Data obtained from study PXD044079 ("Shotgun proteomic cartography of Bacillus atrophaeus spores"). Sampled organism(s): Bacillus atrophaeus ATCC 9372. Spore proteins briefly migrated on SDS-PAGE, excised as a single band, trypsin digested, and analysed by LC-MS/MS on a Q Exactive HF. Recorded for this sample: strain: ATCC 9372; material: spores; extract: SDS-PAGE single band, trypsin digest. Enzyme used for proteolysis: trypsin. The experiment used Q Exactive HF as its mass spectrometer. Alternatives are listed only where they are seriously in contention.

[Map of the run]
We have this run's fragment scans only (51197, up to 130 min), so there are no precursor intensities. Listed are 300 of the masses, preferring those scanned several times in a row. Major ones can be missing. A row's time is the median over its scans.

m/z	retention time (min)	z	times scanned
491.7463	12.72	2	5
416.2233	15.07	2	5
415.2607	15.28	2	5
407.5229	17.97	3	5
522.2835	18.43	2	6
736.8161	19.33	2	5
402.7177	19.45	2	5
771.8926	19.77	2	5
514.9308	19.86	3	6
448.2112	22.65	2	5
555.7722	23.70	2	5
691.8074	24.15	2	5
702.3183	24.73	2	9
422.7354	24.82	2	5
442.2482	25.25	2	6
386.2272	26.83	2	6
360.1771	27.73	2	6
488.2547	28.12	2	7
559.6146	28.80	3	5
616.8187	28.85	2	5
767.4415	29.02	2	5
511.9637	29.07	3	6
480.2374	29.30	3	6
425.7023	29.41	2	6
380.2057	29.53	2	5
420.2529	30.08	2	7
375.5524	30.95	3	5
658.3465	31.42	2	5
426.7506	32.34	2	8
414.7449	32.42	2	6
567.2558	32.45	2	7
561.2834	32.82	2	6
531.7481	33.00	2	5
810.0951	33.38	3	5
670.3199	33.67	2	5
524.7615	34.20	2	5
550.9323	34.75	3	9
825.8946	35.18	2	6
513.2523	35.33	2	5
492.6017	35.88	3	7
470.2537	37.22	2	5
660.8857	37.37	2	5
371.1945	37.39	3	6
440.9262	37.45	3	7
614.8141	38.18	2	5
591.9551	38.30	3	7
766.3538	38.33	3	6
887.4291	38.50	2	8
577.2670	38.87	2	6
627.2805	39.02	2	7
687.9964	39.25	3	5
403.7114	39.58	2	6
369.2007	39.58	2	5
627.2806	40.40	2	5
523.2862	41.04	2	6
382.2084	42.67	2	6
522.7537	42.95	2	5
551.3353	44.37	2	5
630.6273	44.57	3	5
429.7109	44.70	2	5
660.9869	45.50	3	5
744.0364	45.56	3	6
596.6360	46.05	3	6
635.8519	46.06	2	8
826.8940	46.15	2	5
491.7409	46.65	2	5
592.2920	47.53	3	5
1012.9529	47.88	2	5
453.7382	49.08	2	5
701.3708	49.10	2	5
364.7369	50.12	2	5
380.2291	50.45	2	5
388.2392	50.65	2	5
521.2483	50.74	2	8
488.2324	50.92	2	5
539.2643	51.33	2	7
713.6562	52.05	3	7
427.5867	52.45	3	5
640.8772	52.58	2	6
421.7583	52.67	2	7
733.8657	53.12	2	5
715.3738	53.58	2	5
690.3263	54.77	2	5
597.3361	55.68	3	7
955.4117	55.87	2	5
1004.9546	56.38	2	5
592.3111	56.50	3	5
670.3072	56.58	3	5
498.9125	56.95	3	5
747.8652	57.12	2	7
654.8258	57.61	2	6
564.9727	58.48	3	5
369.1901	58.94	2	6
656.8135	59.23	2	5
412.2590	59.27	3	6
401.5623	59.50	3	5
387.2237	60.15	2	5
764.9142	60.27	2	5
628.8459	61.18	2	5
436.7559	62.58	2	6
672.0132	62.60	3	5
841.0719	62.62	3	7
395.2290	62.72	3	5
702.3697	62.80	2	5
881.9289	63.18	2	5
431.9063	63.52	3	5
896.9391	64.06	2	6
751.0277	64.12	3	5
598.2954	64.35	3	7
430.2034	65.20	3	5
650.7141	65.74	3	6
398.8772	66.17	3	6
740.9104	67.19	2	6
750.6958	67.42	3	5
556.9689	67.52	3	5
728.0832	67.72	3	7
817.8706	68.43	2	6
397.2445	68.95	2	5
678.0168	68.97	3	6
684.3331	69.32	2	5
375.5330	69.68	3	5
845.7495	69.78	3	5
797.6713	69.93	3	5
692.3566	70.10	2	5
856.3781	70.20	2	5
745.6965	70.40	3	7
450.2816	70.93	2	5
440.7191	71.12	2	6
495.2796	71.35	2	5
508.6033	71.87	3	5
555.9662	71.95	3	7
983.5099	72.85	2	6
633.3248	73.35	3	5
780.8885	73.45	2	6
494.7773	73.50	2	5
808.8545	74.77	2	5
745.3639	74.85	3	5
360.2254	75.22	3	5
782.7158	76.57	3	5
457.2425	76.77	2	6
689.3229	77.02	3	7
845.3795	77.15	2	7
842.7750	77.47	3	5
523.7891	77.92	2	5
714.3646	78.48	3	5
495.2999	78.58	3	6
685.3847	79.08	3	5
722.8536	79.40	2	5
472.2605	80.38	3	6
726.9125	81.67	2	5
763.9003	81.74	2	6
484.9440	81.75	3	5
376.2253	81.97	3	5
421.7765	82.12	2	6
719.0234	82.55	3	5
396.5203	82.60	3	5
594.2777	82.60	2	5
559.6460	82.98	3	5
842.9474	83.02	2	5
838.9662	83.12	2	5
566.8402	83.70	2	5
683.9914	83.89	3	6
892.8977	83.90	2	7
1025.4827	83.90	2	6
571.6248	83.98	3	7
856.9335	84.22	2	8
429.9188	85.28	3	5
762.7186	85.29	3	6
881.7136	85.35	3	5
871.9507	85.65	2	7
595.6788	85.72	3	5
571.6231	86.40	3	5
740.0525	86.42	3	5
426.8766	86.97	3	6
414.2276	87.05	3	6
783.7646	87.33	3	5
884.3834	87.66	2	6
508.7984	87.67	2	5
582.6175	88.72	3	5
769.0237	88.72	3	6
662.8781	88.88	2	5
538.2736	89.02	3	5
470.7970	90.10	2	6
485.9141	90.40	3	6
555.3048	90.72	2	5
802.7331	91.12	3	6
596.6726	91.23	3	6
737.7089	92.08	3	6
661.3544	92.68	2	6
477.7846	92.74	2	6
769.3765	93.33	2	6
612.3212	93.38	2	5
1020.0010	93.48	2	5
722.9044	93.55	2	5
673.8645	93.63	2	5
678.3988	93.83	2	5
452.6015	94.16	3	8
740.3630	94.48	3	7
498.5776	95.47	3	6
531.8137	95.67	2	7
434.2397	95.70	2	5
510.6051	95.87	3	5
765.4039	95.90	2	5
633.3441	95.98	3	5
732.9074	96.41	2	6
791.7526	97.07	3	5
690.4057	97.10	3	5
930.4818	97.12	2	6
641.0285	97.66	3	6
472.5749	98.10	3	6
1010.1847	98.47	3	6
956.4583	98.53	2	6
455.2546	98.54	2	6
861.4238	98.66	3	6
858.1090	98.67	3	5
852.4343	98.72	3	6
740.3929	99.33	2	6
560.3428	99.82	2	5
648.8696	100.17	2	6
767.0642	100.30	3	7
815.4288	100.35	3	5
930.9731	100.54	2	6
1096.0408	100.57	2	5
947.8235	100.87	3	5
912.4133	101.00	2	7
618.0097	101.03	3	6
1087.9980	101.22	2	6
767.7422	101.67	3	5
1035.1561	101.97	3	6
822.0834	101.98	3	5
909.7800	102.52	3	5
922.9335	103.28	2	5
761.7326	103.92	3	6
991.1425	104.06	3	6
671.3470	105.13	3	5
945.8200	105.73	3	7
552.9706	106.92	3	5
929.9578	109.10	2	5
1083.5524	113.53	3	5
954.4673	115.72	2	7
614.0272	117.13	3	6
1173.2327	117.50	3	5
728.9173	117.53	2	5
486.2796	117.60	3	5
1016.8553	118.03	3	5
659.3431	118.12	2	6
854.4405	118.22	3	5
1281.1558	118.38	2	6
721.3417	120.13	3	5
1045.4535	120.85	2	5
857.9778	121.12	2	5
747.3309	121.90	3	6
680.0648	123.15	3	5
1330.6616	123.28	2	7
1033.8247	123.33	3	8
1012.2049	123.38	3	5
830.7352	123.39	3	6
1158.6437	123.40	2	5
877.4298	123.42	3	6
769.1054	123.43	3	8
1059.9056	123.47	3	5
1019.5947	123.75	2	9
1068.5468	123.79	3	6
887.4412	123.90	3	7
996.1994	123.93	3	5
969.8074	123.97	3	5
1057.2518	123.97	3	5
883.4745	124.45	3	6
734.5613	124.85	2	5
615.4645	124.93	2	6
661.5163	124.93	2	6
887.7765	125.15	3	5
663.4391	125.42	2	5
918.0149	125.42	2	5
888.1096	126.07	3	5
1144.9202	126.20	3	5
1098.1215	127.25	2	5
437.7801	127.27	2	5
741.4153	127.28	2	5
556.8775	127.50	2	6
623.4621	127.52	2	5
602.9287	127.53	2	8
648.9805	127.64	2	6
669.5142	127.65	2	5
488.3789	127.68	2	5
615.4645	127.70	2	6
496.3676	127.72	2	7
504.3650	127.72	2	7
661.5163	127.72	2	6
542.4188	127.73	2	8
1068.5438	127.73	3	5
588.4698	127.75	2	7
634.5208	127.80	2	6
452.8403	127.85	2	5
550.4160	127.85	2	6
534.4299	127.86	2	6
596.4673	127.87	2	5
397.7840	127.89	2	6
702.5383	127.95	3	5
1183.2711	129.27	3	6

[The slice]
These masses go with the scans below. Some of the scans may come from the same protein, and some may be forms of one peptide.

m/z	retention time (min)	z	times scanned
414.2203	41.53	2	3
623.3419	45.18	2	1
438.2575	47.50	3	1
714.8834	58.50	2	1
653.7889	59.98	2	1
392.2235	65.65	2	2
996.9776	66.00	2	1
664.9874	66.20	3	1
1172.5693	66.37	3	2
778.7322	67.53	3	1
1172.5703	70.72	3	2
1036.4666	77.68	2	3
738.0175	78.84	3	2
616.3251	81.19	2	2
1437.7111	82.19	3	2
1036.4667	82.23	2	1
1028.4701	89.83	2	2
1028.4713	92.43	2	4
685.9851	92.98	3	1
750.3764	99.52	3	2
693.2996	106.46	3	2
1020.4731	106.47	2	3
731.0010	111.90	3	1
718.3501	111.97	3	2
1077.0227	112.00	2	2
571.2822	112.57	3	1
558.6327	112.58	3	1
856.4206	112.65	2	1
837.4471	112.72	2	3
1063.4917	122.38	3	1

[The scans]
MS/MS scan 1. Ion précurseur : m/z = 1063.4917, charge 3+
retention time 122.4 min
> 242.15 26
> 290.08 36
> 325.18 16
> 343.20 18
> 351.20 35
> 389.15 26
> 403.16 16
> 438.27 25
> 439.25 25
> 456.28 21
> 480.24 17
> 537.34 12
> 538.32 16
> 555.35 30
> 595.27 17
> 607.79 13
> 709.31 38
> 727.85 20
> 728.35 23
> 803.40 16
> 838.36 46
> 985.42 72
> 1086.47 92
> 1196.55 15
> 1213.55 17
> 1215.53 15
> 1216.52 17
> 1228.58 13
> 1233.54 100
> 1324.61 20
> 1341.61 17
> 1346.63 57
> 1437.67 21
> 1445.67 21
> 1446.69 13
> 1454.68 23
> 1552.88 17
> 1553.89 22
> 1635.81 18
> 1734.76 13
Call: QITIVDDQGNEQLC(cam)EVLFTFENDEFGK
How sure: confident, 99%
Competing matches: none
Protein: UPF0473 protein BATR1942_11405 (BATR1942_11405, A0ABN3ZG01)
Explained peaks:
- 242.15: b2
- 290.08: internal C(cam)E
- 325.18: b3-H2O
- 343.20: b3
- 351.20: y3
- 389.15: internal C(cam)EV
- 403.16: internal LC(cam)E
- 438.27: b4-H2O
- 439.25: b4-NH3
- 456.28: b4
- 480.24: y4
- 537.34: b5-H2O
- 538.32: b5-NH3
- 555.35: b5
- 595.27: y5
- 709.31: y6
- 838.36: y7
- 985.42: y8
- 1086.47: y9
- 1196.55: b11-NH3
- 1213.55: b11
- 1215.53: y10-H2O
- 1216.52: y10-NH3
- 1233.54: y10
- 1324.61: b12-NH3
- 1341.61: b12
- 1346.63: y11
- 1437.67: b13-NH3
- 1734.76: y14

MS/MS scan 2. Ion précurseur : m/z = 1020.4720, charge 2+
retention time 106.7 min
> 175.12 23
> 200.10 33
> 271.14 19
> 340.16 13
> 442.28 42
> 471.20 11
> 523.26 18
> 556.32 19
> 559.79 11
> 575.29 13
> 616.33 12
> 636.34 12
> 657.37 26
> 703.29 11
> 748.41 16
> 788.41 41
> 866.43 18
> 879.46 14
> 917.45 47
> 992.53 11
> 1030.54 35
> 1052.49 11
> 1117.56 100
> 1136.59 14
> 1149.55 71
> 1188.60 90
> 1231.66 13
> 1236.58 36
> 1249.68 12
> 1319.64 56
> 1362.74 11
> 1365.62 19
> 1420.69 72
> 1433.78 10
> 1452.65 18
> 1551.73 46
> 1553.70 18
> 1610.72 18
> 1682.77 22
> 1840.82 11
Call: AQASMMTMASLEMTNPAVR
How sure: confident, 99%
Competing matches: none
Protein: Spore coat protein (BATR1942_02180, A0ABM5LUP9)
Explained peaks:
- 175.12: y1
- 200.10: b2
- 271.14: b3
- 340.16: b4-H2O
- 442.28: y4
- 471.20: b5-H2O
- 556.32: y5
- 657.37: y6
- 703.29: b7-H2O
- 788.41: y7
- 917.45: y8
- 1030.54: y9
- 1117.56: y10
- 1188.60: y11
- 1319.64: y12
- 1420.69: y13
- 1551.73: y14
- 1682.77: y15

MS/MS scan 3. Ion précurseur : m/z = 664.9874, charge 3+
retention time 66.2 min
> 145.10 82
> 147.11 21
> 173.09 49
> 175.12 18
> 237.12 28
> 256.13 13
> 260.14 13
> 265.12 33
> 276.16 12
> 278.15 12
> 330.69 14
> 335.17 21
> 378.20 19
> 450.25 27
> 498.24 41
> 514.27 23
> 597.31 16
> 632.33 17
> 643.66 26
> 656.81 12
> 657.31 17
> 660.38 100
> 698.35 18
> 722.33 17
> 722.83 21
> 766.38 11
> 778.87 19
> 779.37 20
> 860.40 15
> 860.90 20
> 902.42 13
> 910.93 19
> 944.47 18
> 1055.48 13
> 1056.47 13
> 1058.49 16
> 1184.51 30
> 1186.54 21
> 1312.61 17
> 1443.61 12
Call: TATYLMKEDNQTVYGMK
How sure: confident, 99%
Competing matches: none
Protein: Spore coat protein (BATR1942_02180, A0ABM5LUP9)
Explained peaks:
- 145.10: a2
- 147.11: y1
- 173.09: b2
- 237.12: internal TY-CO
- 256.13: b3-H2O
- 260.14: y2-H2O
- 265.12: internal TY
- 278.15: y2
- 335.17: y3
- 378.20: internal TYL
- 498.24: y4
- 597.31: y5
- 656.81: y11 2+
- 657.31: y11 2+ 13C
- 698.35: y6
- 722.33: y12 2+
- 722.83: y12 2+ 13C
- 778.87: y13 2+
- 779.37: y13 2+ 13C
- 860.40: y14 2+
- 860.90: y14 2+ 13C
- 902.42: y15-NH3 2+
- 910.93: y15 2+
- 1055.48: y9
- 1184.51: y10
- 1312.61: y11

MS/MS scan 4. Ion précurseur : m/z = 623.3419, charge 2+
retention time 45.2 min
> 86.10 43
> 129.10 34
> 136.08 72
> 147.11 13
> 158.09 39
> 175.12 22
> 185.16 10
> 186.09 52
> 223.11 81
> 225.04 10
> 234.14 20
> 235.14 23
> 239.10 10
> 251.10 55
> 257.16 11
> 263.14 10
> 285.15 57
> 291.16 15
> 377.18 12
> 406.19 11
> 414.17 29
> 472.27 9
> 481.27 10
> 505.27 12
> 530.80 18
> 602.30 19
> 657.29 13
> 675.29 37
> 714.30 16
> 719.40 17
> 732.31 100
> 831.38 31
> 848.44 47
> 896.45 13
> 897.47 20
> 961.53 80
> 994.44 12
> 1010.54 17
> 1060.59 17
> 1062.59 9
Call: NAVIETLKSDR
How sure: confident, 99%
Competing matches: none
Protein: 23S rRNA methyltransferase (BATR1942_19090, A0ABM5M3K7)
Explained peaks:
- 86.10: immonium L/I
- 158.09: a2
- 175.12: y1
- 186.09: b2
- 257.16: a3
- 285.15: b3
- 377.18: y3
- 472.27: internal ETLK
- 481.27: y8 2+
- 505.27: y4
- 530.80: y9 2+
- 719.40: y6
- 848.44: y7
- 961.53: y8
- 1060.59: y9

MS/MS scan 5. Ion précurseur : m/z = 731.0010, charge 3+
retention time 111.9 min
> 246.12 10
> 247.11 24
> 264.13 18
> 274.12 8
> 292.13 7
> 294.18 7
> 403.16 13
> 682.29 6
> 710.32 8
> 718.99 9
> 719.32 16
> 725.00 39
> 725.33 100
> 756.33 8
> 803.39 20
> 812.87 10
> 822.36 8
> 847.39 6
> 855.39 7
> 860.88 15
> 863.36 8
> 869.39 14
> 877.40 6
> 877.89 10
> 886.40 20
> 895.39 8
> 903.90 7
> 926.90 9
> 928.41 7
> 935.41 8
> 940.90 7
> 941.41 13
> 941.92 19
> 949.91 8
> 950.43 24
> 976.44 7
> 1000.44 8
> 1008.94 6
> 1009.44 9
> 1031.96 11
Call: QYQFILSQYNLTAEC(cam)FK with a calcium ion in place of two protons (+37.947 Da) (unlocalised)
How sure: unlikely, 35%
Competing matches: something unlisted (likely, 65%)
Protein: Spore coat protein (BATR1942_02180, A0ABM5LUP9), if the peptide is right
Explained peaks:
- 264.13: a2
- 274.12: b2-H2O
- 292.13: b2
- 294.18: y2
- 403.16: b3-NH3
- 725.00: parent-H2O 3+
- 725.33: parent-NH3 3+
- 756.33: y12 2+
- 812.87: y13 2+
- 877.40: y14-H2O 2+
- 877.89: y14-NH3 2+
- 886.40: y14 2+
- 941.92: y15-NH3 2+
- 950.43: y15 2+
- 1031.96: y16 2+

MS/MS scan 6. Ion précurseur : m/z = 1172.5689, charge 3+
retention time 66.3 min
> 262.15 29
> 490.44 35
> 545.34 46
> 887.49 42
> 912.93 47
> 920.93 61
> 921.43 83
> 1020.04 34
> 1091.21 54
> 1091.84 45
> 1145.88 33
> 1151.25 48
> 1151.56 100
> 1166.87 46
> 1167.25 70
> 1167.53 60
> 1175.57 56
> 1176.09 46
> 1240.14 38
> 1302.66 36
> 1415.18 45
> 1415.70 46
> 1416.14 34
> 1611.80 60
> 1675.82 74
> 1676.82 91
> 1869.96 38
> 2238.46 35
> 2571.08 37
Call: EDNQTVYGMKPSQPHKPLQSM(ox)TDINDGLISR
How sure: possible, 60%
Competing matches: something unlisted (possible, 40%)
Protein: Spore coat protein (BATR1942_02180, A0ABM5LUP9), if the peptide is right
Explained peaks:
- 262.15: y2
- 545.34: y5
- 887.49: y8
- 920.93: b16 2+
- 921.43: b16 2+ 13C
- 1166.87: parent-NH3 3+
- 1175.57: y21 2+
- 1415.18: y25 2+
- 1675.82: y15
- 1676.82: y15 13C

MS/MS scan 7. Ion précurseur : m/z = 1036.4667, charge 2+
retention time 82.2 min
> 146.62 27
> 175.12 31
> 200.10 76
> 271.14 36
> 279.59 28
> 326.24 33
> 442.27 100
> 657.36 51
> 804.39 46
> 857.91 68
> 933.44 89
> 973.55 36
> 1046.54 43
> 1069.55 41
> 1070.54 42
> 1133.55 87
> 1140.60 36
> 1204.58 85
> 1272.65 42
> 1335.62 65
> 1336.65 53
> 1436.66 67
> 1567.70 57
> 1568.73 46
Relative to scan 2, this peptide measures about 31.99 Da heavier. The peaks in common include scan 2's b2, b3, y1, y4 and y6.
Call: AQASM(ox)MTMASLEM(ox)TNPAVR
How sure: likely, 80%
Competing matches: AQASMM(ox)TMASLEM(ox)TNPAVR (unlikely, 15%)
Same sequence; the site is what is uncertain.
Protein: Spore coat protein (BATR1942_02180, A0ABM5LUP9)
Explained peaks (best match):
- 175.12: y1
- 200.10: b2
- 271.14: b3
- 442.27: y4
- 657.36: y6
- 804.39: y7
- 933.44: y8
- 1046.54: y9
- 1069.55: y10-CH4SO
- 1070.54: y10-CH4SO 13C
- 1133.55: y10
- 1204.58: y11
- 1335.62: y12
- 1436.66: y13
- 1567.70: y14

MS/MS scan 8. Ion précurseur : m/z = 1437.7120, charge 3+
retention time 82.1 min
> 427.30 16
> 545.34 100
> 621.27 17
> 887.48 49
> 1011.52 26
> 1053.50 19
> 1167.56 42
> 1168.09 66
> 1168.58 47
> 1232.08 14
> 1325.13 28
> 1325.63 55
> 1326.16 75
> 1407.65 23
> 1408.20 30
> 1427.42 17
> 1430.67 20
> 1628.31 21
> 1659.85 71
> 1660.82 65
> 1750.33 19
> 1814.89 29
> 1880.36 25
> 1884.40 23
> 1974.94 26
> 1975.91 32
Call: TATYLMKEDNQTVYGMKPSQPHKPLQSMTDINDGLISR selected as M+3
How sure: unlikely, 30%
Competing matches: TATYLMKEDNQTVYGMKPSQ(deam)PHKPLQSMTDINDGLISR selected as M+2 (unlikely, 25%); something unlisted (possible, 45%)
Either deamidation, or the instrument picked a heavier isotope.
Protein: Spore coat protein (BATR1942_02180, A0ABM5LUP9), if the peptide is right
Explained peaks (best match):
- 545.34: y5
- 887.48: y8
- 1011.52: y18 2+
- 1053.50: b9
- 1167.56: b10
- 1325.13: b23 2+
- 1325.63: b23 2+ 13C
- 1628.31: y29 2+
- 1659.85: y15
- 1750.33: y31 2+
- 1974.94: b17

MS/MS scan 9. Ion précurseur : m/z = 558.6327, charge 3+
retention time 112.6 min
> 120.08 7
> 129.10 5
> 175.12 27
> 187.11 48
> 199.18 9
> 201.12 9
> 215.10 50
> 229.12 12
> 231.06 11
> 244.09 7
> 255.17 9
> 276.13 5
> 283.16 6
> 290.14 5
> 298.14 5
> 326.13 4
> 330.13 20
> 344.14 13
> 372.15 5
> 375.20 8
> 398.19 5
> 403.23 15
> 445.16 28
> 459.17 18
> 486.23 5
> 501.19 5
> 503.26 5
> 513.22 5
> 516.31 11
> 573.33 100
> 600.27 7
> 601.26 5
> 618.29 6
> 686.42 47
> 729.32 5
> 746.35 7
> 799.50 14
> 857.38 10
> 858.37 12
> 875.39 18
Call: QFVQDQELLGILDR
How sure: confident, 99%
Competing matches: none
Protein: Spore coat protein (BATR1942_02180, A0ABM5LUP9)
Explained peaks:
- 120.08: immonium F
- 175.12: y1
- 201.12: internal LD-CO
- 229.12: internal LD
- 244.09: internal QD
- 276.13: b2
- 290.14: y2
- 375.20: b3
- 403.23: y3
- 486.23: b4-NH3
- 501.19: internal QDQE
- 503.26: b4
- 516.31: y4
- 573.33: y5
- 600.27: b5-H2O
- 601.26: b5-NH3
- 618.29: b5
- 686.42: y6
- 729.32: b6-NH3
- 746.35: b6
- 799.50: y7
- 857.38: b7-H2O
- 858.37: b7-NH3
- 875.39: b7

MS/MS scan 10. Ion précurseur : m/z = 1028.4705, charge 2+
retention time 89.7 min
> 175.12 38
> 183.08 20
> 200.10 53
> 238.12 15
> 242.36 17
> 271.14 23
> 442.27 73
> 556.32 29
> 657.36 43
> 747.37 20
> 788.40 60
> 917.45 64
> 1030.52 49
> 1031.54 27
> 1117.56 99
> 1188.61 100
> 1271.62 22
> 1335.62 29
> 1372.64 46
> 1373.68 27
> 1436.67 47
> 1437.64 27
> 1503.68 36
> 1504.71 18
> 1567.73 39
Relative to scan 2, this peptide measures about 16.00 Da heavier. Recurring here: scan 2's y4, y5, y6, y7, y8, y9, y10 and y11. Shifted by that mass: that scan's y12 to 1335.62, y13 to 1436.67, y14 to 1567.73.
Call: AQASMMTM(ox)ASLEMTNPAVR
How sure: confident, 99%
Competing matches: none
Protein: Spore coat protein (BATR1942_02180, A0ABM5LUP9)
Explained peaks:
- 175.12: y1
- 183.08: b2-NH3
- 200.10: b2
- 271.14: b3
- 442.27: y4
- 556.32: y5
- 657.36: y6
- 788.40: y7
- 917.45: y8
- 1030.52: y9
- 1117.56: y10
- 1188.61: y11
- 1335.62: y12
- 1436.67: y13
- 1567.73: y14

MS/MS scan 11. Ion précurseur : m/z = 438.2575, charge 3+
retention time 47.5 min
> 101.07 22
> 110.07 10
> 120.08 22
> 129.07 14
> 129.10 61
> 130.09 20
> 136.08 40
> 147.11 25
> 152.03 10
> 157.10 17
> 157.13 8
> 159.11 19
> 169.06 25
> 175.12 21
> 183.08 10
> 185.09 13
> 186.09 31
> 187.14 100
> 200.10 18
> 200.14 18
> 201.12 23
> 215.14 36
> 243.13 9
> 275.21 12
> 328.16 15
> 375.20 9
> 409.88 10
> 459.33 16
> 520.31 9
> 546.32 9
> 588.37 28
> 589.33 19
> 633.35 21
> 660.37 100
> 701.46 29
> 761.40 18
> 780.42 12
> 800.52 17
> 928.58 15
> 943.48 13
Call: GQAQQVIELAKK
How sure: confident, 99%
Competing matches: none
Protein: 23S rRNA methyltransferase (BATR1942_19090, A0ABM5M3K7)
Explained peaks:
- 101.07: immonium Q
- 129.10: y1-H2O
- 130.09: y1-NH3
- 147.11: y1
- 169.06: b2-NH3
- 186.09: b2
- 275.21: y2
- 328.16: internal QAQ
- 459.33: y4
- 520.31: y9-NH3 2+
- 588.37: y5
- 701.46: y6
- 800.52: y7
- 928.58: y8
Probably mixed in: SPSVYFSGKVDK (3+, m/z 438.56): b2 185.09, y5 546.32, y6 633.35, y7 780.42, y8 943.48

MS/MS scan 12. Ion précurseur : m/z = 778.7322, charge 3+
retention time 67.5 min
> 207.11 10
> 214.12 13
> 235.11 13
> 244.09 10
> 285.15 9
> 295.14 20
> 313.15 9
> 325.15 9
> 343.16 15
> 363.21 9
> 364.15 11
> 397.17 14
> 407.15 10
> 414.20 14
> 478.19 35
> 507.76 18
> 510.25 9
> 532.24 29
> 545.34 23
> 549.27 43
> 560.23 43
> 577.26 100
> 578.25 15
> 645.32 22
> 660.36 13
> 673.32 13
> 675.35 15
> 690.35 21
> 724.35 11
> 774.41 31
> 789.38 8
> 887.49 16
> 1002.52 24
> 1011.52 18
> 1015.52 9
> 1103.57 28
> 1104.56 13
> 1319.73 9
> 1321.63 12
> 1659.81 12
Call: PSQPHKPLQSMTDINDGLISR
How sure: probable, 90%
Competing matches: none
Protein: Spore coat protein (BATR1942_02180, A0ABM5LUP9)
Explained peaks:
- 285.15: a3
- 295.14: b3-H2O
- 313.15: b3
- 343.16: internal DIN
- 363.21: internal PHK
- 545.34: y5
- 660.36: y6
- 675.35: b6
- 724.35: b13 2+
- 774.41: y7
- 887.49: y8
- 1002.52: y9
- 1011.52: y18 2+
- 1103.57: y10
- 1321.63: y12
- 1659.81: y15

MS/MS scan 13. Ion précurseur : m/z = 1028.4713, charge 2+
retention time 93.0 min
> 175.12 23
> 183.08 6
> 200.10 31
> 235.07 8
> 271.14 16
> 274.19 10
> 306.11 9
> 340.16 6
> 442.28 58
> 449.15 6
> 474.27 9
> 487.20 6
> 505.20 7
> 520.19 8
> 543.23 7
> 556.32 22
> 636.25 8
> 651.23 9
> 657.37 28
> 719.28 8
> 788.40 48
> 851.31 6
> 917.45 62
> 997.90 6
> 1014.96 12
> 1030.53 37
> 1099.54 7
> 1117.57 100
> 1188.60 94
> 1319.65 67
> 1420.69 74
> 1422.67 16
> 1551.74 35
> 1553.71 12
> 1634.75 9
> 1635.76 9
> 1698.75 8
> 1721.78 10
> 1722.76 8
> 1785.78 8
Same precursor as scan 10, but 3 min later. A modification may sit on another residue here, which would move the fragments between the two sites. Shared peaks include scan 10's y4, y5, y6, y7, y8, y9, y10 and y11.
Call: AQASM(ox)MTMASLEMTNPAVR
How sure: confident, 99%
Competing matches: none
Protein: Spore coat protein (BATR1942_02180, A0ABM5LUP9)
Explained peaks:
- 175.12: y1
- 183.08: b2-NH3
- 200.10: b2
- 235.07: internal SM(ox)
- 271.14: b3
- 274.19: y2
- 306.11: internal ASM(ox)
- 340.16: b4-H2O
- 442.28: y4
- 487.20: b5-H2O
- 505.20: b5
- 556.32: y5
- 636.25: b6
- 657.37: y6
- 719.28: b7-H2O
- 788.40: y7
- 851.31: b8-NH3
- 917.45: y8
- 1030.53: y9
- 1099.54: y10-H2O
- 1117.57: y10
- 1188.60: y11
- 1319.65: y12
- 1420.69: y13
- 1551.74: y14
- 1698.75: y15
- 1785.78: y16

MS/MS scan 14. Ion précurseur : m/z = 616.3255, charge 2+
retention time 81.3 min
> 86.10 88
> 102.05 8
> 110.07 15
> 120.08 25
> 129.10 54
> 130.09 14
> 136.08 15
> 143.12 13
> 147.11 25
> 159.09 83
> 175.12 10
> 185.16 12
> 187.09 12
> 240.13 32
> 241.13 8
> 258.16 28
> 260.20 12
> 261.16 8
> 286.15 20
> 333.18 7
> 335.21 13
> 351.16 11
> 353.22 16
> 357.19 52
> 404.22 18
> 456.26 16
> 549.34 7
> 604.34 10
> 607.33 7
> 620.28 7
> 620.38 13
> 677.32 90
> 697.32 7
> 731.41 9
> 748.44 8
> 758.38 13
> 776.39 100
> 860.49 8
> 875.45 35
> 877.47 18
Call: GIWVVGTDASAR
How sure: confident, 99%
Competing matches: none
Protein: 23S rRNA methyltransferase (BATR1942_19090, A0ABM5M3K7)
Explained peaks:
- 86.10: immonium L/I
- 143.12: a2
- 159.09: immonium W
- 175.12: y1
- 258.16: internal WV-CO
- 286.15: internal WV
- 333.18: y3
- 357.19: b3
- 404.22: y4
- 456.26: b4
- 677.32: y7
- 758.38: y8-H2O
- 776.39: y8
- 875.45: y9

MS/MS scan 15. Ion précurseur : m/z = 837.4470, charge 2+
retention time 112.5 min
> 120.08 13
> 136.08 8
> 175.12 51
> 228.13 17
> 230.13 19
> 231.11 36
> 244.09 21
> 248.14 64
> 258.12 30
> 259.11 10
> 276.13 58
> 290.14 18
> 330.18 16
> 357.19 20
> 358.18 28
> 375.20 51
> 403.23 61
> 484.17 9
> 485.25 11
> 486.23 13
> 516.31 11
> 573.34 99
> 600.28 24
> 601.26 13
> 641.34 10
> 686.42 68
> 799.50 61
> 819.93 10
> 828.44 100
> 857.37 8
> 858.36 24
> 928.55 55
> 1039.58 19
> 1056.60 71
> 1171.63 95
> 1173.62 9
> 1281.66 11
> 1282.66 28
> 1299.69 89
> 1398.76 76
The same neutral mass as scan 9, at another charge and at about the same time. Shared peaks include that scan's b3, y1, y2, y3, y4, y5, y6 and y7.
Call: QFVQDQELLGILDR
How sure: confident, 99%
Competing matches: none
Protein: Spore coat protein (BATR1942_02180, A0ABM5LUP9)
Explained peaks:
- 120.08: immonium F
- 175.12: y1
- 228.13: internal VQ
- 244.09: internal QD
- 248.14: a2
- 258.12: b2-H2O
- 259.11: b2-NH3
- 276.13: b2
- 290.14: y2
- 357.19: b3-H2O
- 358.18: b3-NH3
- 375.20: b3
- 403.23: y3
- 485.25: b4-H2O
- 486.23: b4-NH3
- 516.31: y4
- 573.34: y5
- 600.28: b5-H2O
- 601.26: b5-NH3
- 641.34: y11-H2O 2+
- 686.42: y6
- 799.50: y7
- 828.44: parent-H2O 2+
- 858.36: b7-NH3
- 928.55: y8
- 1039.58: y9-NH3
- 1056.60: y9
- 1171.63: y10
- 1282.66: y11-NH3
- 1299.69: y11
- 1398.76: y12

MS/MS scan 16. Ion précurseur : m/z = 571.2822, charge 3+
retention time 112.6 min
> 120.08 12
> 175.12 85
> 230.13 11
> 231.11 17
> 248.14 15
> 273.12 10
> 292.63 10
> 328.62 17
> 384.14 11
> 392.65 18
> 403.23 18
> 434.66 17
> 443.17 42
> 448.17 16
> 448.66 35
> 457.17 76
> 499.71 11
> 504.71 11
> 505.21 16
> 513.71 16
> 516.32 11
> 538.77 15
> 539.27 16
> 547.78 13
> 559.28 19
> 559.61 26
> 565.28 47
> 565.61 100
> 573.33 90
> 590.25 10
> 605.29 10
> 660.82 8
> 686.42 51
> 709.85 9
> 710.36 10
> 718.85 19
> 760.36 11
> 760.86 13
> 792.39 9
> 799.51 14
Relative to scan 15, the neutral mass is about 37.95 Da heavier. The peaks in common include scan 15's y1, y3, y4, y5, y6 and y7.
Call: QFVQDQELLGILDR + a calcium ion in place of two protons (+37.947 Da) (site open)
How sure: probable, 90%
Competing matches: none
Protein: Spore coat protein (BATR1942_02180, A0ABM5LUP9)
Explained peaks:
- 120.08: immonium F
- 175.12: y1
- 248.14: a2
- 273.12: y2-NH3
- 403.23: y3
- 516.32: y4
- 565.28: parent-H2O 3+
- 565.61: parent-NH3 3+
- 573.33: y5
- 605.29: y10 2+
- 686.42: y6
- 709.85: y12-H2O 2+
- 710.36: y12-H2O 2+ 13C
- 718.85: y12 2+
- 792.39: y13 2+
- 799.51: y7

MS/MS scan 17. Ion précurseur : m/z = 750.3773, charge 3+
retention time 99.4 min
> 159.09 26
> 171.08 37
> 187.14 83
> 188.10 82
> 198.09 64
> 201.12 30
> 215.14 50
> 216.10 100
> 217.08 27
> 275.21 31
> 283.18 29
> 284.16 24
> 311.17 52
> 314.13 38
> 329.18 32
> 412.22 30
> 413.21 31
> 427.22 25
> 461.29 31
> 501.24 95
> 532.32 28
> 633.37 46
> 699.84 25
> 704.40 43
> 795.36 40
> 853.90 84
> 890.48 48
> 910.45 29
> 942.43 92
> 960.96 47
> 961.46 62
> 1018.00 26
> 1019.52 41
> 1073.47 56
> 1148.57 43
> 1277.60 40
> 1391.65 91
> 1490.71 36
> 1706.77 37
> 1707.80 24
Call: NTITISEVNEEEWATAWKK
How sure: confident, 99%
Competing matches: none
Protein: Ribosomal protein L11 methyltransferase (prmA, A0ABM5LZ65)
Explained peaks:
- 159.09: immonium W
- 187.14: internal TI-CO
- 188.10: a2
- 198.09: b2-H2O
- 201.12: internal IS
- 215.14: internal TI
- 216.10: b2
- 217.08: internal SE
- 275.21: y2
- 311.17: b3-H2O
- 329.18: b3
- 412.22: b4-H2O
- 413.21: b4-NH3
- 461.29: y3
- 532.32: y4
- 633.37: y5
- 704.40: y6
- 853.90: y14 2+
- 890.48: y7
- 910.45: y15 2+
- 960.96: y16 2+
- 961.46: y16 2+ 13C
- 1019.52: y8
- 1148.57: y9
- 1277.60: y10
- 1391.65: y11
- 1490.71: y12
- 1706.77: y14

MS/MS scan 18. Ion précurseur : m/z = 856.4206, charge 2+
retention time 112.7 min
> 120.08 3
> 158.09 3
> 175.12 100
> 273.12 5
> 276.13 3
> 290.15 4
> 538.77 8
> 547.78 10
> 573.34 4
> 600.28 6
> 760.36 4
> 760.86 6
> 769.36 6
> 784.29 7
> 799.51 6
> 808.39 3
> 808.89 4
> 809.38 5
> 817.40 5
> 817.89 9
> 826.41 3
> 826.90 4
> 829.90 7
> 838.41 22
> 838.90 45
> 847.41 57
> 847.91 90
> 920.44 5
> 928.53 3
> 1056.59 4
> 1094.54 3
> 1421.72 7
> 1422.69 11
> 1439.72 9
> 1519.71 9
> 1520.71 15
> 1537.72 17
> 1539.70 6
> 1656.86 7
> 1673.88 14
The same neutral mass as scan 16, at another charge and at about the same time. The peaks in common include scan 16's y1, y5 and y7.
Call: QFVQDQELLGILDR with a calcium ion in place of two protons (+37.947 Da); the site is not settled
How sure: probable, 90%
Competing matches: none
Protein: Spore coat protein (BATR1942_02180, A0ABM5LUP9)
Explained peaks:
- 120.08: immonium F
- 158.09: y1-NH3
- 175.12: y1
- 273.12: y2-NH3
- 276.13: b2
- 290.15: y2
- 573.34: y5
- 784.29: b6
- 799.51: y7
- 847.41: parent-H2O 2+
- 847.91: parent-NH3 2+
- 1056.59: y9
- 1422.69: b12
- 1519.71: b13-H2O
- 1520.71: b13-NH3
- 1537.72: b13

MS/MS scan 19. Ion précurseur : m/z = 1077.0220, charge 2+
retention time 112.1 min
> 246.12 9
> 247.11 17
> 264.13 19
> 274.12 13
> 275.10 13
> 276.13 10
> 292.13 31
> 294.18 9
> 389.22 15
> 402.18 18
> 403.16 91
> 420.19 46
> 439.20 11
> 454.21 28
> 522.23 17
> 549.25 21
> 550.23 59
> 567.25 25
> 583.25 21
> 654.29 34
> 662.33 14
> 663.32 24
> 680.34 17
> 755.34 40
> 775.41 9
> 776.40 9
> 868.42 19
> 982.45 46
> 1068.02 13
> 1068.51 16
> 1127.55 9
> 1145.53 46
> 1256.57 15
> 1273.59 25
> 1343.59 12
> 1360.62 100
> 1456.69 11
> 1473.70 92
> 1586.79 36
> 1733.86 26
Call: QYQFILSQYNLTAEC(cam)FK
How sure: confident, 99%
Competing matches: none
Protein: Spore coat protein (BATR1942_02180, A0ABM5LUP9)
Explained peaks:
- 264.13: a2
- 274.12: b2-H2O
- 275.10: b2-NH3
- 276.13: internal QF
- 292.13: b2
- 294.18: y2
- 389.22: internal QFI
- 402.18: b3-H2O
- 403.16: b3-NH3
- 420.19: b3
- 439.20: internal YQF
- 454.21: y3
- 549.25: b4-H2O
- 550.23: b4-NH3
- 567.25: b4
- 583.25: y4
- 654.29: y5
- 662.33: b5-H2O
- 663.32: b5-NH3
- 680.34: b5
- 755.34: y6
- 775.41: b6-H2O
- 776.40: b6-NH3
- 868.42: y7
- 1068.02: parent-H2O 2+
- 1068.51: parent-NH3 2+
- 1145.53: y9
- 1256.57: y10-NH3
- 1273.59: y10
- 1343.59: y11-NH3
- 1360.62: y11
- 1473.70: y12
- 1586.79: y13
- 1733.86: y14

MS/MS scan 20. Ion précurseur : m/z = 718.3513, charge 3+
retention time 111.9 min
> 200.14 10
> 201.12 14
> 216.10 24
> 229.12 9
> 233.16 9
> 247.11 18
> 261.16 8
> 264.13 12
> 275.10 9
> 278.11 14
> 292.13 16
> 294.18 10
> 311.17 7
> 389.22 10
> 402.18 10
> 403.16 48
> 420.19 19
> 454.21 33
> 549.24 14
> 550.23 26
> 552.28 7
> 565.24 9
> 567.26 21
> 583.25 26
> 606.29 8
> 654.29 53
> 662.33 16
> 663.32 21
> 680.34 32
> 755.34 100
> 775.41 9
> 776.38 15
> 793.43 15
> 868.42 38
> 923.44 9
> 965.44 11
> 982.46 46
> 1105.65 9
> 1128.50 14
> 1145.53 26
Same neutral mass as scan 19, at another charge and at about the same time. The peaks in common include scan 19's b5, y2, y3, y4, y5, y6, y7 and y9.
Call: QYQFILSQYNLTAEC(cam)FK
How sure: confident, 99%
Competing matches: none
Protein: Spore coat protein (BATR1942_02180, A0ABM5LUP9)
Explained peaks:
- 201.12: internal LS
- 216.10: internal SQ
- 233.16: internal FI-CO
- 261.16: internal FI
- 264.13: a2
- 275.10: b2-NH3
- 278.11: internal YN
- 292.13: b2
- 294.18: y2
- 402.18: b3-H2O
- 403.16: b3-NH3
- 420.19: b3
- 454.21: y3
- 549.24: b4-H2O
- 550.23: b4-NH3
- 552.28: internal YQFI
- 567.26: b4
- 583.25: y4
- 654.29: y5
- 662.33: b5-H2O
- 663.32: b5-NH3
- 680.34: b5
- 755.34: y6
- 775.41: b6-H2O
- 793.43: b6
- 868.42: y7
- 965.44: y8-NH3
- 982.46: y8
- 1128.50: y9-NH3
- 1145.53: y9

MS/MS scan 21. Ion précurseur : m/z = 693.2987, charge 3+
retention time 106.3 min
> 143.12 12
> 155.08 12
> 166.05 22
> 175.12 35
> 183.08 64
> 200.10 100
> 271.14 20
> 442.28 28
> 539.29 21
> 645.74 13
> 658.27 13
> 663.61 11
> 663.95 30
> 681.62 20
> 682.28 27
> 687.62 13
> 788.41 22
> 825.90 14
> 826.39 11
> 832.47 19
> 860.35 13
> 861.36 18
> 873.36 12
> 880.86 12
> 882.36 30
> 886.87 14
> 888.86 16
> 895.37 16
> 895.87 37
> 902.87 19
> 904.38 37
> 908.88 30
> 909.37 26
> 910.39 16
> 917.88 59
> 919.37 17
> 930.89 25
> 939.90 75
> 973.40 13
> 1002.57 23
Call: AQASMMTMASLEMTNPAVR + a calcium ion in place of two protons (+37.947 Da) (site open)
How sure: possible, 40%
Competing matches: something unlisted (possible, 60%)
Protein: Spore coat protein (BATR1942_02180, A0ABM5LUP9), if the peptide is right
Explained peaks:
- 175.12: y1
- 183.08: b2-NH3
- 200.10: b2
- 271.14: b3
- 442.28: y4
- 539.29: y5-NH3
- 687.62: parent-NH3 3+
- 788.41: y7
- 895.37: y16-H2O 2+
- 895.87: y16-NH3 2+
- 904.38: y16 2+
- 930.89: y17-H2O 2+
- 939.90: y17 2+

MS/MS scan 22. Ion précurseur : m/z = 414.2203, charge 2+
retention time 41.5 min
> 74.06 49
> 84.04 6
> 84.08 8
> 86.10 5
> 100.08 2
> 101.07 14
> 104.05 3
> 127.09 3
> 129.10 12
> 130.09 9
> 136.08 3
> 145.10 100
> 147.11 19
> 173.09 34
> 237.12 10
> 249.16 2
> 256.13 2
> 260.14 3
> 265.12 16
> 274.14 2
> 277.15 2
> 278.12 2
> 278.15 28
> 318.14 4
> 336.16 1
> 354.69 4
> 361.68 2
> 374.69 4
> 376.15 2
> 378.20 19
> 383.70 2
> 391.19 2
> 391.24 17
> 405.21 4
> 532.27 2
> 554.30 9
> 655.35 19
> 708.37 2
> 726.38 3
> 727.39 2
Relative to scan 3, the neutral mass is about 1165.51 Da lighter. Shared peaks include scan 3's b2, y1 and y2.
Call: TATYLMK
How sure: confident, 98%
Competing matches: none
Protein: Spore coat protein (BATR1942_02180, A0ABM5LUP9)
Explained peaks:
- 74.06: a1
- 84.08: immonium K-NH3
- 86.10: immonium L/I
- 104.05: immonium M
- 129.10: y1-H2O
- 130.09: y1-NH3
- 136.08: immonium Y
- 145.10: a2
- 147.11: y1
- 173.09: b2
- 237.12: internal TY-CO
- 249.16: internal YL-CO
- 256.13: b3-H2O
- 260.14: y2-H2O
- 265.12: internal TY
- 274.14: b3
- 277.15: internal YL
- 278.15: y2
- 318.14: internal ATY-H2O
- 336.16: internal ATY
- 354.69: y6-H2O 2+
- 378.20: internal TYL
- 391.24: y3
- 405.21: parent-H2O 2+
- 532.27: b5-H2O
- 554.30: y4
- 655.35: y5
- 708.37: y6-H2O
- 726.38: y6

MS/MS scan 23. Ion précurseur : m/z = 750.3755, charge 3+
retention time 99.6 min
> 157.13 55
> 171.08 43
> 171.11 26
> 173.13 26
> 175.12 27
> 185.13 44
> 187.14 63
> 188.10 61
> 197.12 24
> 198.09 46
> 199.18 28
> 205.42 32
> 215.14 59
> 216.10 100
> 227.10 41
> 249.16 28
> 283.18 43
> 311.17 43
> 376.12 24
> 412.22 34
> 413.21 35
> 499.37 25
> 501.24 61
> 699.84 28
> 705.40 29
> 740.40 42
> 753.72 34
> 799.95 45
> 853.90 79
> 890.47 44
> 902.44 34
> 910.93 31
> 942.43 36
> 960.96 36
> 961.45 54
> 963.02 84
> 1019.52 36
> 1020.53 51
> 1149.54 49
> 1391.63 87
Same precursor as scan 17 and at about the same time. Recurring here: that scan's b2, y7, y8, y11, y14 2+ and y16 2+.
Call: NTITISEVNEEEWATAWKK
How sure: probable, 90%
Competing matches: none
Protein: Ribosomal protein L11 methyltransferase (prmA, A0ABM5LZ65)
Explained peaks:
- 188.10: a2
- 198.09: b2-H2O
- 216.10: b2
- 311.17: b3-H2O
- 412.22: b4-H2O
- 413.21: b4-NH3
- 853.90: y14 2+
- 890.47: y7
- 960.96: y16 2+
- 1019.52: y8
- 1391.63: y11

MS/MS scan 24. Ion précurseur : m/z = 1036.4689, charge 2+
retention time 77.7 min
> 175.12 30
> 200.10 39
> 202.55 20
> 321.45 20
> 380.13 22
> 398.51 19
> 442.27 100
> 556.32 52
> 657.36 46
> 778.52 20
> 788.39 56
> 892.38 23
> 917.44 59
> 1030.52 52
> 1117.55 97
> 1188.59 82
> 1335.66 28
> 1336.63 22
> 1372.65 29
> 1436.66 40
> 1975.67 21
Relative to scan 13, the neutral mass is about 16.00 Da heavier. Shared peaks include scan 13's y4, y5, y6, y7, y8, y9, y10 and y11. Moved by the same mass: scan 13's y12 to 1335.66, y13 to 1436.66.
Call: AQASMM(ox)TM(ox)ASLEMTNPAVR
How sure: possible, 60%
Competing matches: AQASM(ox)MTM(ox)ASLEMTNPAVR (unlikely, 35%)
Same sequence; the site is what is uncertain.
Protein: Spore coat protein (BATR1942_02180, A0ABM5LUP9)
Explained peaks (best match):
- 175.12: y1
- 200.10: b2
- 380.13: internal MM(ox)T
- 442.27: y4
- 556.32: y5
- 657.36: y6
- 788.39: y7
- 892.38: y16-H2O 2+
- 917.44: y8
- 1030.52: y9
- 1117.55: y10
- 1188.59: y11
- 1335.66: y12
- 1436.66: y13

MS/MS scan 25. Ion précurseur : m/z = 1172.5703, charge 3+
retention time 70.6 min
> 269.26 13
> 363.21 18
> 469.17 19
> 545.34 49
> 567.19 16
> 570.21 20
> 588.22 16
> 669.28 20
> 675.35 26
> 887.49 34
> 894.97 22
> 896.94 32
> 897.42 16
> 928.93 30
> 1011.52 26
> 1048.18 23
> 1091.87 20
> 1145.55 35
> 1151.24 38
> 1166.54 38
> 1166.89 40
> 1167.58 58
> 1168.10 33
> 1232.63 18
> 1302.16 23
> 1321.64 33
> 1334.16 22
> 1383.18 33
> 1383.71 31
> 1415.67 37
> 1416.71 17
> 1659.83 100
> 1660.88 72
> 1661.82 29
Against scan 12, this peptide measures about 1181.51 Da heavier. The peaks in common include that scan's y5, y8, y12, y15 and y18 2+.
Call: EDNQTVYGM(ox)KPSQPHKPLQSMTDINDGLISR
How sure: possible, 60%
Competing matches: something unlisted (possible, 40%)
Protein: Spore coat protein (BATR1942_02180, A0ABM5LUP9), if the peptide is right
Explained peaks:
- 363.21: internal PHK
- 469.17: b4-H2O
- 545.34: y5
- 570.21: b5-H2O
- 588.22: b5
- 669.28: b6-H2O
- 887.49: y8
- 928.93: b16 2+
- 1011.52: y18 2+
- 1166.89: parent-NH3 3+
- 1167.58: y21 2+
- 1321.64: y12
- 1659.83: y15

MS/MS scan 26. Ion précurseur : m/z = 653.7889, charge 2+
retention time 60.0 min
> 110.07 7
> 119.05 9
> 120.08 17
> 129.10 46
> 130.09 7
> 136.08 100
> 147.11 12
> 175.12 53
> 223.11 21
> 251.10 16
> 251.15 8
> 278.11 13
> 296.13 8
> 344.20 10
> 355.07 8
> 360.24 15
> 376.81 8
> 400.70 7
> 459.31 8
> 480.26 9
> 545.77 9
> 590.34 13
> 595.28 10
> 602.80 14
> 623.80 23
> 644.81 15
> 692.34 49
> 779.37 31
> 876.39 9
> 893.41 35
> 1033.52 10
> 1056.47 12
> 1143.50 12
Call: YSYNSPDSFAR
How sure: confident, 99%
Competing matches: none
Protein: AraC/XylS family transcriptional regulator (BATR1942_08670, A0ABM5LXH9)
Explained peaks:
- 120.08: immonium F
- 136.08: immonium Y
- 175.12: y1
- 223.11: a2
- 251.10: b2
- 278.11: internal YN
- 480.26: y4
- 595.28: y5
- 692.34: y6
- 779.37: y7
- 876.39: y8-NH3
- 893.41: y8
- 1056.47: y9
- 1143.50: y10

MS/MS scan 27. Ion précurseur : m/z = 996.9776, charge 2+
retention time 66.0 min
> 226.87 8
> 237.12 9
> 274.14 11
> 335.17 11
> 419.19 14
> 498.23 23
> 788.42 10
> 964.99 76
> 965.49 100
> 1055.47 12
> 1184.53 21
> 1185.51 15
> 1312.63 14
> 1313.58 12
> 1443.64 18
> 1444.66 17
The same neutral mass as scan 3, at another charge and at about the same time. Recurring here: that scan's y3, y4, y9, y10 and y11.
Call: TATYLMKEDNQTVYGMK
How sure: probable, 90%
Competing matches: none
Protein: Spore coat protein (BATR1942_02180, A0ABM5LUP9)
Explained peaks:
- 274.14: b3
- 335.17: y3
- 419.19: b4-H2O
- 498.23: y4
- 1055.47: y9
- 1184.53: y10
- 1312.63: y11
- 1443.64: y12

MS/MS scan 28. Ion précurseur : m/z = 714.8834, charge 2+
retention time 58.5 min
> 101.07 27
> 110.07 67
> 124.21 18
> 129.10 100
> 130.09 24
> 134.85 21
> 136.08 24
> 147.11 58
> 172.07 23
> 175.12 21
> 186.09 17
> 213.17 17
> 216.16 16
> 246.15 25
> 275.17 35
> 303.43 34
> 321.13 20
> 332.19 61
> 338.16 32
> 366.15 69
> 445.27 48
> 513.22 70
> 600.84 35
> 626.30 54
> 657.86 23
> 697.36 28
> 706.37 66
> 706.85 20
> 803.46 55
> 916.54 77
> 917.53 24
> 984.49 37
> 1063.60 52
Call: NGGHFITSGIIGQK
How sure: confident, 99%
Competing matches: none
Protein: Ribosomal protein L11 methyltransferase (prmA, A0ABM5LZ65)
Explained peaks:
- 101.07: immonium Q
- 110.07: immonium H
- 129.10: y1-H2O
- 130.09: y1-NH3
- 147.11: y1
- 172.07: b2
- 186.09: internal GQ
- 275.17: y2
- 332.19: y3
- 366.15: b4
- 445.27: y4
- 513.22: b5
- 600.84: y11 2+
- 626.30: b6
- 657.86: y13 2+
- 706.37: parent-NH3 2+
- 803.46: y8
- 916.54: y9
- 984.49: b10
- 1063.60: y10

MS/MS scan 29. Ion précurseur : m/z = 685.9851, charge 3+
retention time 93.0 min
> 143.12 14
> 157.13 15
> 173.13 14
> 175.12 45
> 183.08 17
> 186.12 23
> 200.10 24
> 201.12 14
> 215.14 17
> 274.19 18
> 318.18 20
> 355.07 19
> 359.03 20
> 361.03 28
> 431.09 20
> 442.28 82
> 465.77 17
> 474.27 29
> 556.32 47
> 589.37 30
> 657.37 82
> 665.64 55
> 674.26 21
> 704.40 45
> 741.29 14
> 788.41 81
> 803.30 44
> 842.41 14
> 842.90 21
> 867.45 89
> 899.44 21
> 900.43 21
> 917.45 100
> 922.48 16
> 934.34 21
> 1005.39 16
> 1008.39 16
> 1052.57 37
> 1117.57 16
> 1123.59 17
Call: AQASMMTM(ox)ASLEMTNPAVR
How sure: unlikely, 35%
Competing matches: AQASMM(ox)TMASLEMTNPAVR (unlikely, 35%); AQASM(ox)MTMASLEMTNPAVR (unlikely, 30%)
Same sequence; the site is what is uncertain.
Protein: Spore coat protein (BATR1942_02180, A0ABM5LUP9)
Explained peaks (best match):
- 173.13: internal SL-CO
- 175.12: y1
- 183.08: b2-NH3
- 200.10: b2
- 201.12: internal SL
- 274.19: y2
- 442.28: y4
- 556.32: y5
- 657.37: y6
- 788.41: y7
- 899.44: y8-H2O
- 900.43: y8-NH3
- 917.45: y8
- 1008.39: b10-H2O
- 1117.57: y10

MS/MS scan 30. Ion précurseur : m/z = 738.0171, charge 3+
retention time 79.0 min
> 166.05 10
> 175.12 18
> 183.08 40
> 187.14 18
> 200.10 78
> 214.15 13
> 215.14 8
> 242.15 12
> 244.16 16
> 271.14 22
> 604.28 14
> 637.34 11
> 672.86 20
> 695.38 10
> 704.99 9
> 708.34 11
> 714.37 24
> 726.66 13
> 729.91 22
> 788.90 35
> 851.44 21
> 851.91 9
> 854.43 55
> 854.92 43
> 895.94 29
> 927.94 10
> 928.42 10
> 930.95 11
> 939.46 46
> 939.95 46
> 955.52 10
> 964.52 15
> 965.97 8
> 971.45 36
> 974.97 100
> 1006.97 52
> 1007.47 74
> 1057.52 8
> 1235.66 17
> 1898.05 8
Against scan 13, the neutral mass is about 156.10 Da heavier. Shared peaks include scan 13's b2, b3 and y1.
Call: AQASM(ox)MTMASLEMTNPAVRR
How sure: probable, 85%
Competing matches: something unlisted (unlikely, 15%)
Protein: Spore coat protein (BATR1942_02180, A0ABM5LUP9)
Explained peaks:
- 175.12: y1
- 183.08: b2-NH3
- 200.10: b2
- 271.14: b3
- 637.34: y11 2+
- 672.86: y12 2+
- 788.90: y14 2+
- 854.43: y15 2+
- 895.94: y16-CH4SO 2+
- 927.94: y16 2+
- 939.46: y17-CH4SO 2+
- 971.45: y17 2+
- 974.97: y18-CH4SO 2+
- 1006.97: y18 2+
- 1007.47: y18 2+ 13C

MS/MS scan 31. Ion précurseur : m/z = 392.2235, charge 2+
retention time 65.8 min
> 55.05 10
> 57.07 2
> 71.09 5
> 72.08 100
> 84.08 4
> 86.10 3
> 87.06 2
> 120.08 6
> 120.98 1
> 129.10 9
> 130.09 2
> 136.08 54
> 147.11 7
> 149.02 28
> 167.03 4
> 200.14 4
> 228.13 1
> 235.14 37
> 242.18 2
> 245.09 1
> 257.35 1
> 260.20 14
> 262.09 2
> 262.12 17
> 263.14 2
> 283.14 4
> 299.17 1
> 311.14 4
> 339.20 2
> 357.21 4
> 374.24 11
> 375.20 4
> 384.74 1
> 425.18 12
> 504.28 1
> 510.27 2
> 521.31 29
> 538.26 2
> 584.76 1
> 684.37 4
Call: unidentified

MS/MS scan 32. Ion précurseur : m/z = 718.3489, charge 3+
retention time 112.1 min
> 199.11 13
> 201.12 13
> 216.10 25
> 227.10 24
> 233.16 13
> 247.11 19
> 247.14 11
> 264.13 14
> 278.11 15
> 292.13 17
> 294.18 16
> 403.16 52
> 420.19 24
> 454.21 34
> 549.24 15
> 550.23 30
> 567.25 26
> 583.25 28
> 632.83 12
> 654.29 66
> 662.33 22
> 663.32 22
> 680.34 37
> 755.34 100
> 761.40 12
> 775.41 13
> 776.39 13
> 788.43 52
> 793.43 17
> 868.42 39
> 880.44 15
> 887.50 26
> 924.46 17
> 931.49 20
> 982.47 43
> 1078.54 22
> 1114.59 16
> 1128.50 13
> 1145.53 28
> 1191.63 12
Same neutral mass as scan 19, in a different charge state and at about the same time. Recurring here: scan 19's b5, y2, y3, y4, y5, y6, y7 and y9.
Call: QYQFILSQYNLTAEC(cam)FK
How sure: confident, 99%
Competing matches: none
Protein: Spore coat protein (BATR1942_02180, A0ABM5LUP9)
Explained peaks:
- 201.12: internal LS
- 216.10: internal SQ
- 264.13: a2
- 278.11: internal YN
- 292.13: b2
- 294.18: y2
- 403.16: b3-NH3
- 420.19: b3
- 454.21: y3
- 549.24: b4-H2O
- 550.23: b4-NH3
- 567.25: b4
- 583.25: y4
- 654.29: y5
- 662.33: b5-H2O
- 663.32: b5-NH3
- 680.34: b5
- 755.34: y6
- 775.41: b6-H2O
- 776.39: b6-NH3
- 793.43: b6
- 868.42: y7
- 982.47: y8
- 1128.50: y9-NH3
- 1145.53: y9

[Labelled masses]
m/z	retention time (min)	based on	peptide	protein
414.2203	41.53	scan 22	TATYLMK	Spore coat protein (A0ABM5LUP9)
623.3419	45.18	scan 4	NAVIETLKSDR	23S rRNA methyltransferase (A0ABM5M3K7)
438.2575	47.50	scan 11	GQAQQVIELAKK	23S rRNA methyltransferase (A0ABM5M3K7)
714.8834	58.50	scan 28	NGGHFITSGIIGQK	prmA
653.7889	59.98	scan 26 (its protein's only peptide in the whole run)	YSYNSPDSFAR	AraC/XylS family transcriptional regulator (A0ABM5LXH9) (rests on one peptide)
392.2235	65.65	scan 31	unassigned	-
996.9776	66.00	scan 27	TATYLMKEDNQTVYGMK	Spore coat protein (A0ABM5LUP9)
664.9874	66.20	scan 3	TATYLMKEDNQTVYGMK	Spore coat protein (A0ABM5LUP9)
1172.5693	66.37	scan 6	EDNQTVYGMKPSQPHKPLQSM(ox)TDINDGLISR (uncertain)	Spore coat protein (A0ABM5LUP9), if the peptide is right
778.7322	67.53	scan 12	PSQPHKPLQSMTDINDGLISR	Spore coat protein (A0ABM5LUP9)
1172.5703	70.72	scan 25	EDNQTVYGM(ox)KPSQPHKPLQSMTDINDGLISR (uncertain)	Spore coat protein (A0ABM5LUP9), if the peptide is right
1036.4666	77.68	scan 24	AQASMM(ox)TM(ox)ASLEMTNPAVR (site uncertain)	Spore coat protein (A0ABM5LUP9)
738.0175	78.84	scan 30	AQASM(ox)MTMASLEMTNPAVRR	Spore coat protein (A0ABM5LUP9)
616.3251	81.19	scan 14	GIWVVGTDASAR	23S rRNA methyltransferase (A0ABM5M3K7)
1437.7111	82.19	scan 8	TATYLMKEDNQTVYGMKPSQPHKPLQSMTDINDGLISR selected as M+3 (only a guess)	Spore coat protein (A0ABM5LUP9), if the peptide is right
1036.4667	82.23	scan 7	AQASM(ox)MTMASLEM(ox)TNPAVR (site uncertain)	Spore coat protein (A0ABM5LUP9)
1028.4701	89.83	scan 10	AQASMMTM(ox)ASLEMTNPAVR	Spore coat protein (A0ABM5LUP9)
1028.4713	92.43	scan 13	AQASM(ox)MTMASLEMTNPAVR	Spore coat protein (A0ABM5LUP9)
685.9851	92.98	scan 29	AQASMMTM(ox)ASLEMTNPAVR (site uncertain)	Spore coat protein (A0ABM5LUP9)
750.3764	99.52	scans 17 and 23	NTITISEVNEEEWATAWKK	prmA
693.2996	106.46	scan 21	AQASMMTMASLEMTNPAVR with a calcium ion in place of two protons (+37.947 Da); the site is not settled (only a guess)	Spore coat protein (A0ABM5LUP9), if the peptide is right
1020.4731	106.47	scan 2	AQASMMTMASLEMTNPAVR	Spore coat protein (A0ABM5LUP9)
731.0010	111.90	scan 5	QYQFILSQYNLTAEC(cam)FK + a calcium ion in place of two protons (+37.947 Da) (site open) (only a guess)	Spore coat protein (A0ABM5LUP9), if the peptide is right
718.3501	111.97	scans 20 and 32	QYQFILSQYNLTAEC(cam)FK	Spore coat protein (A0ABM5LUP9)
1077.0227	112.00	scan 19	QYQFILSQYNLTAEC(cam)FK	Spore coat protein (A0ABM5LUP9)
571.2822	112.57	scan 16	QFVQDQELLGILDR with a calcium ion in place of two protons (+37.947 Da) (unlocalised)	Spore coat protein (A0ABM5LUP9)
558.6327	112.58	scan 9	QFVQDQELLGILDR	Spore coat protein (A0ABM5LUP9)
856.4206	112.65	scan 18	QFVQDQELLGILDR with a calcium ion in place of two protons (+37.947 Da); the site is not settled	Spore coat protein (A0ABM5LUP9)
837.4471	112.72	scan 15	QFVQDQELLGILDR	Spore coat protein (A0ABM5LUP9)
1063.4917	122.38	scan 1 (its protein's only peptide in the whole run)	QITIVDDQGNEQLC(cam)EVLFTFENDEFGK	UPF0473 protein BATR1942_11405 (A0ABN3ZG01) (rests on one peptide)

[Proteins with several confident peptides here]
- Scans 2, 3, 7, 9, 10, 12, 13, 15, 16, 18, 19, 20, 22, 24, 27, 29, 30 and 32: 7 peptides of Spore coat protein (BATR1942_02180, A0ABM5LUP9). These scans cover residues 23-53, 62-99 and 107-126 of its 191 residues. Scans 5, 6, 8, 21 and 25 may belong here too.
- Scans 4, 11 and 14: 3 peptides of 23S rRNA methyltransferase (BATR1942_19090, A0ABM5M3K7). These scans cover residues 12-22, 36-47 and 170-181 of its 249 residues.
- Scans 17, 23 and 28: 2 peptides of Ribosomal protein L11 methyltransferase (prmA, A0ABM5LZ65). These scans cover residues 98-116 and 267-280 of its 311 residues.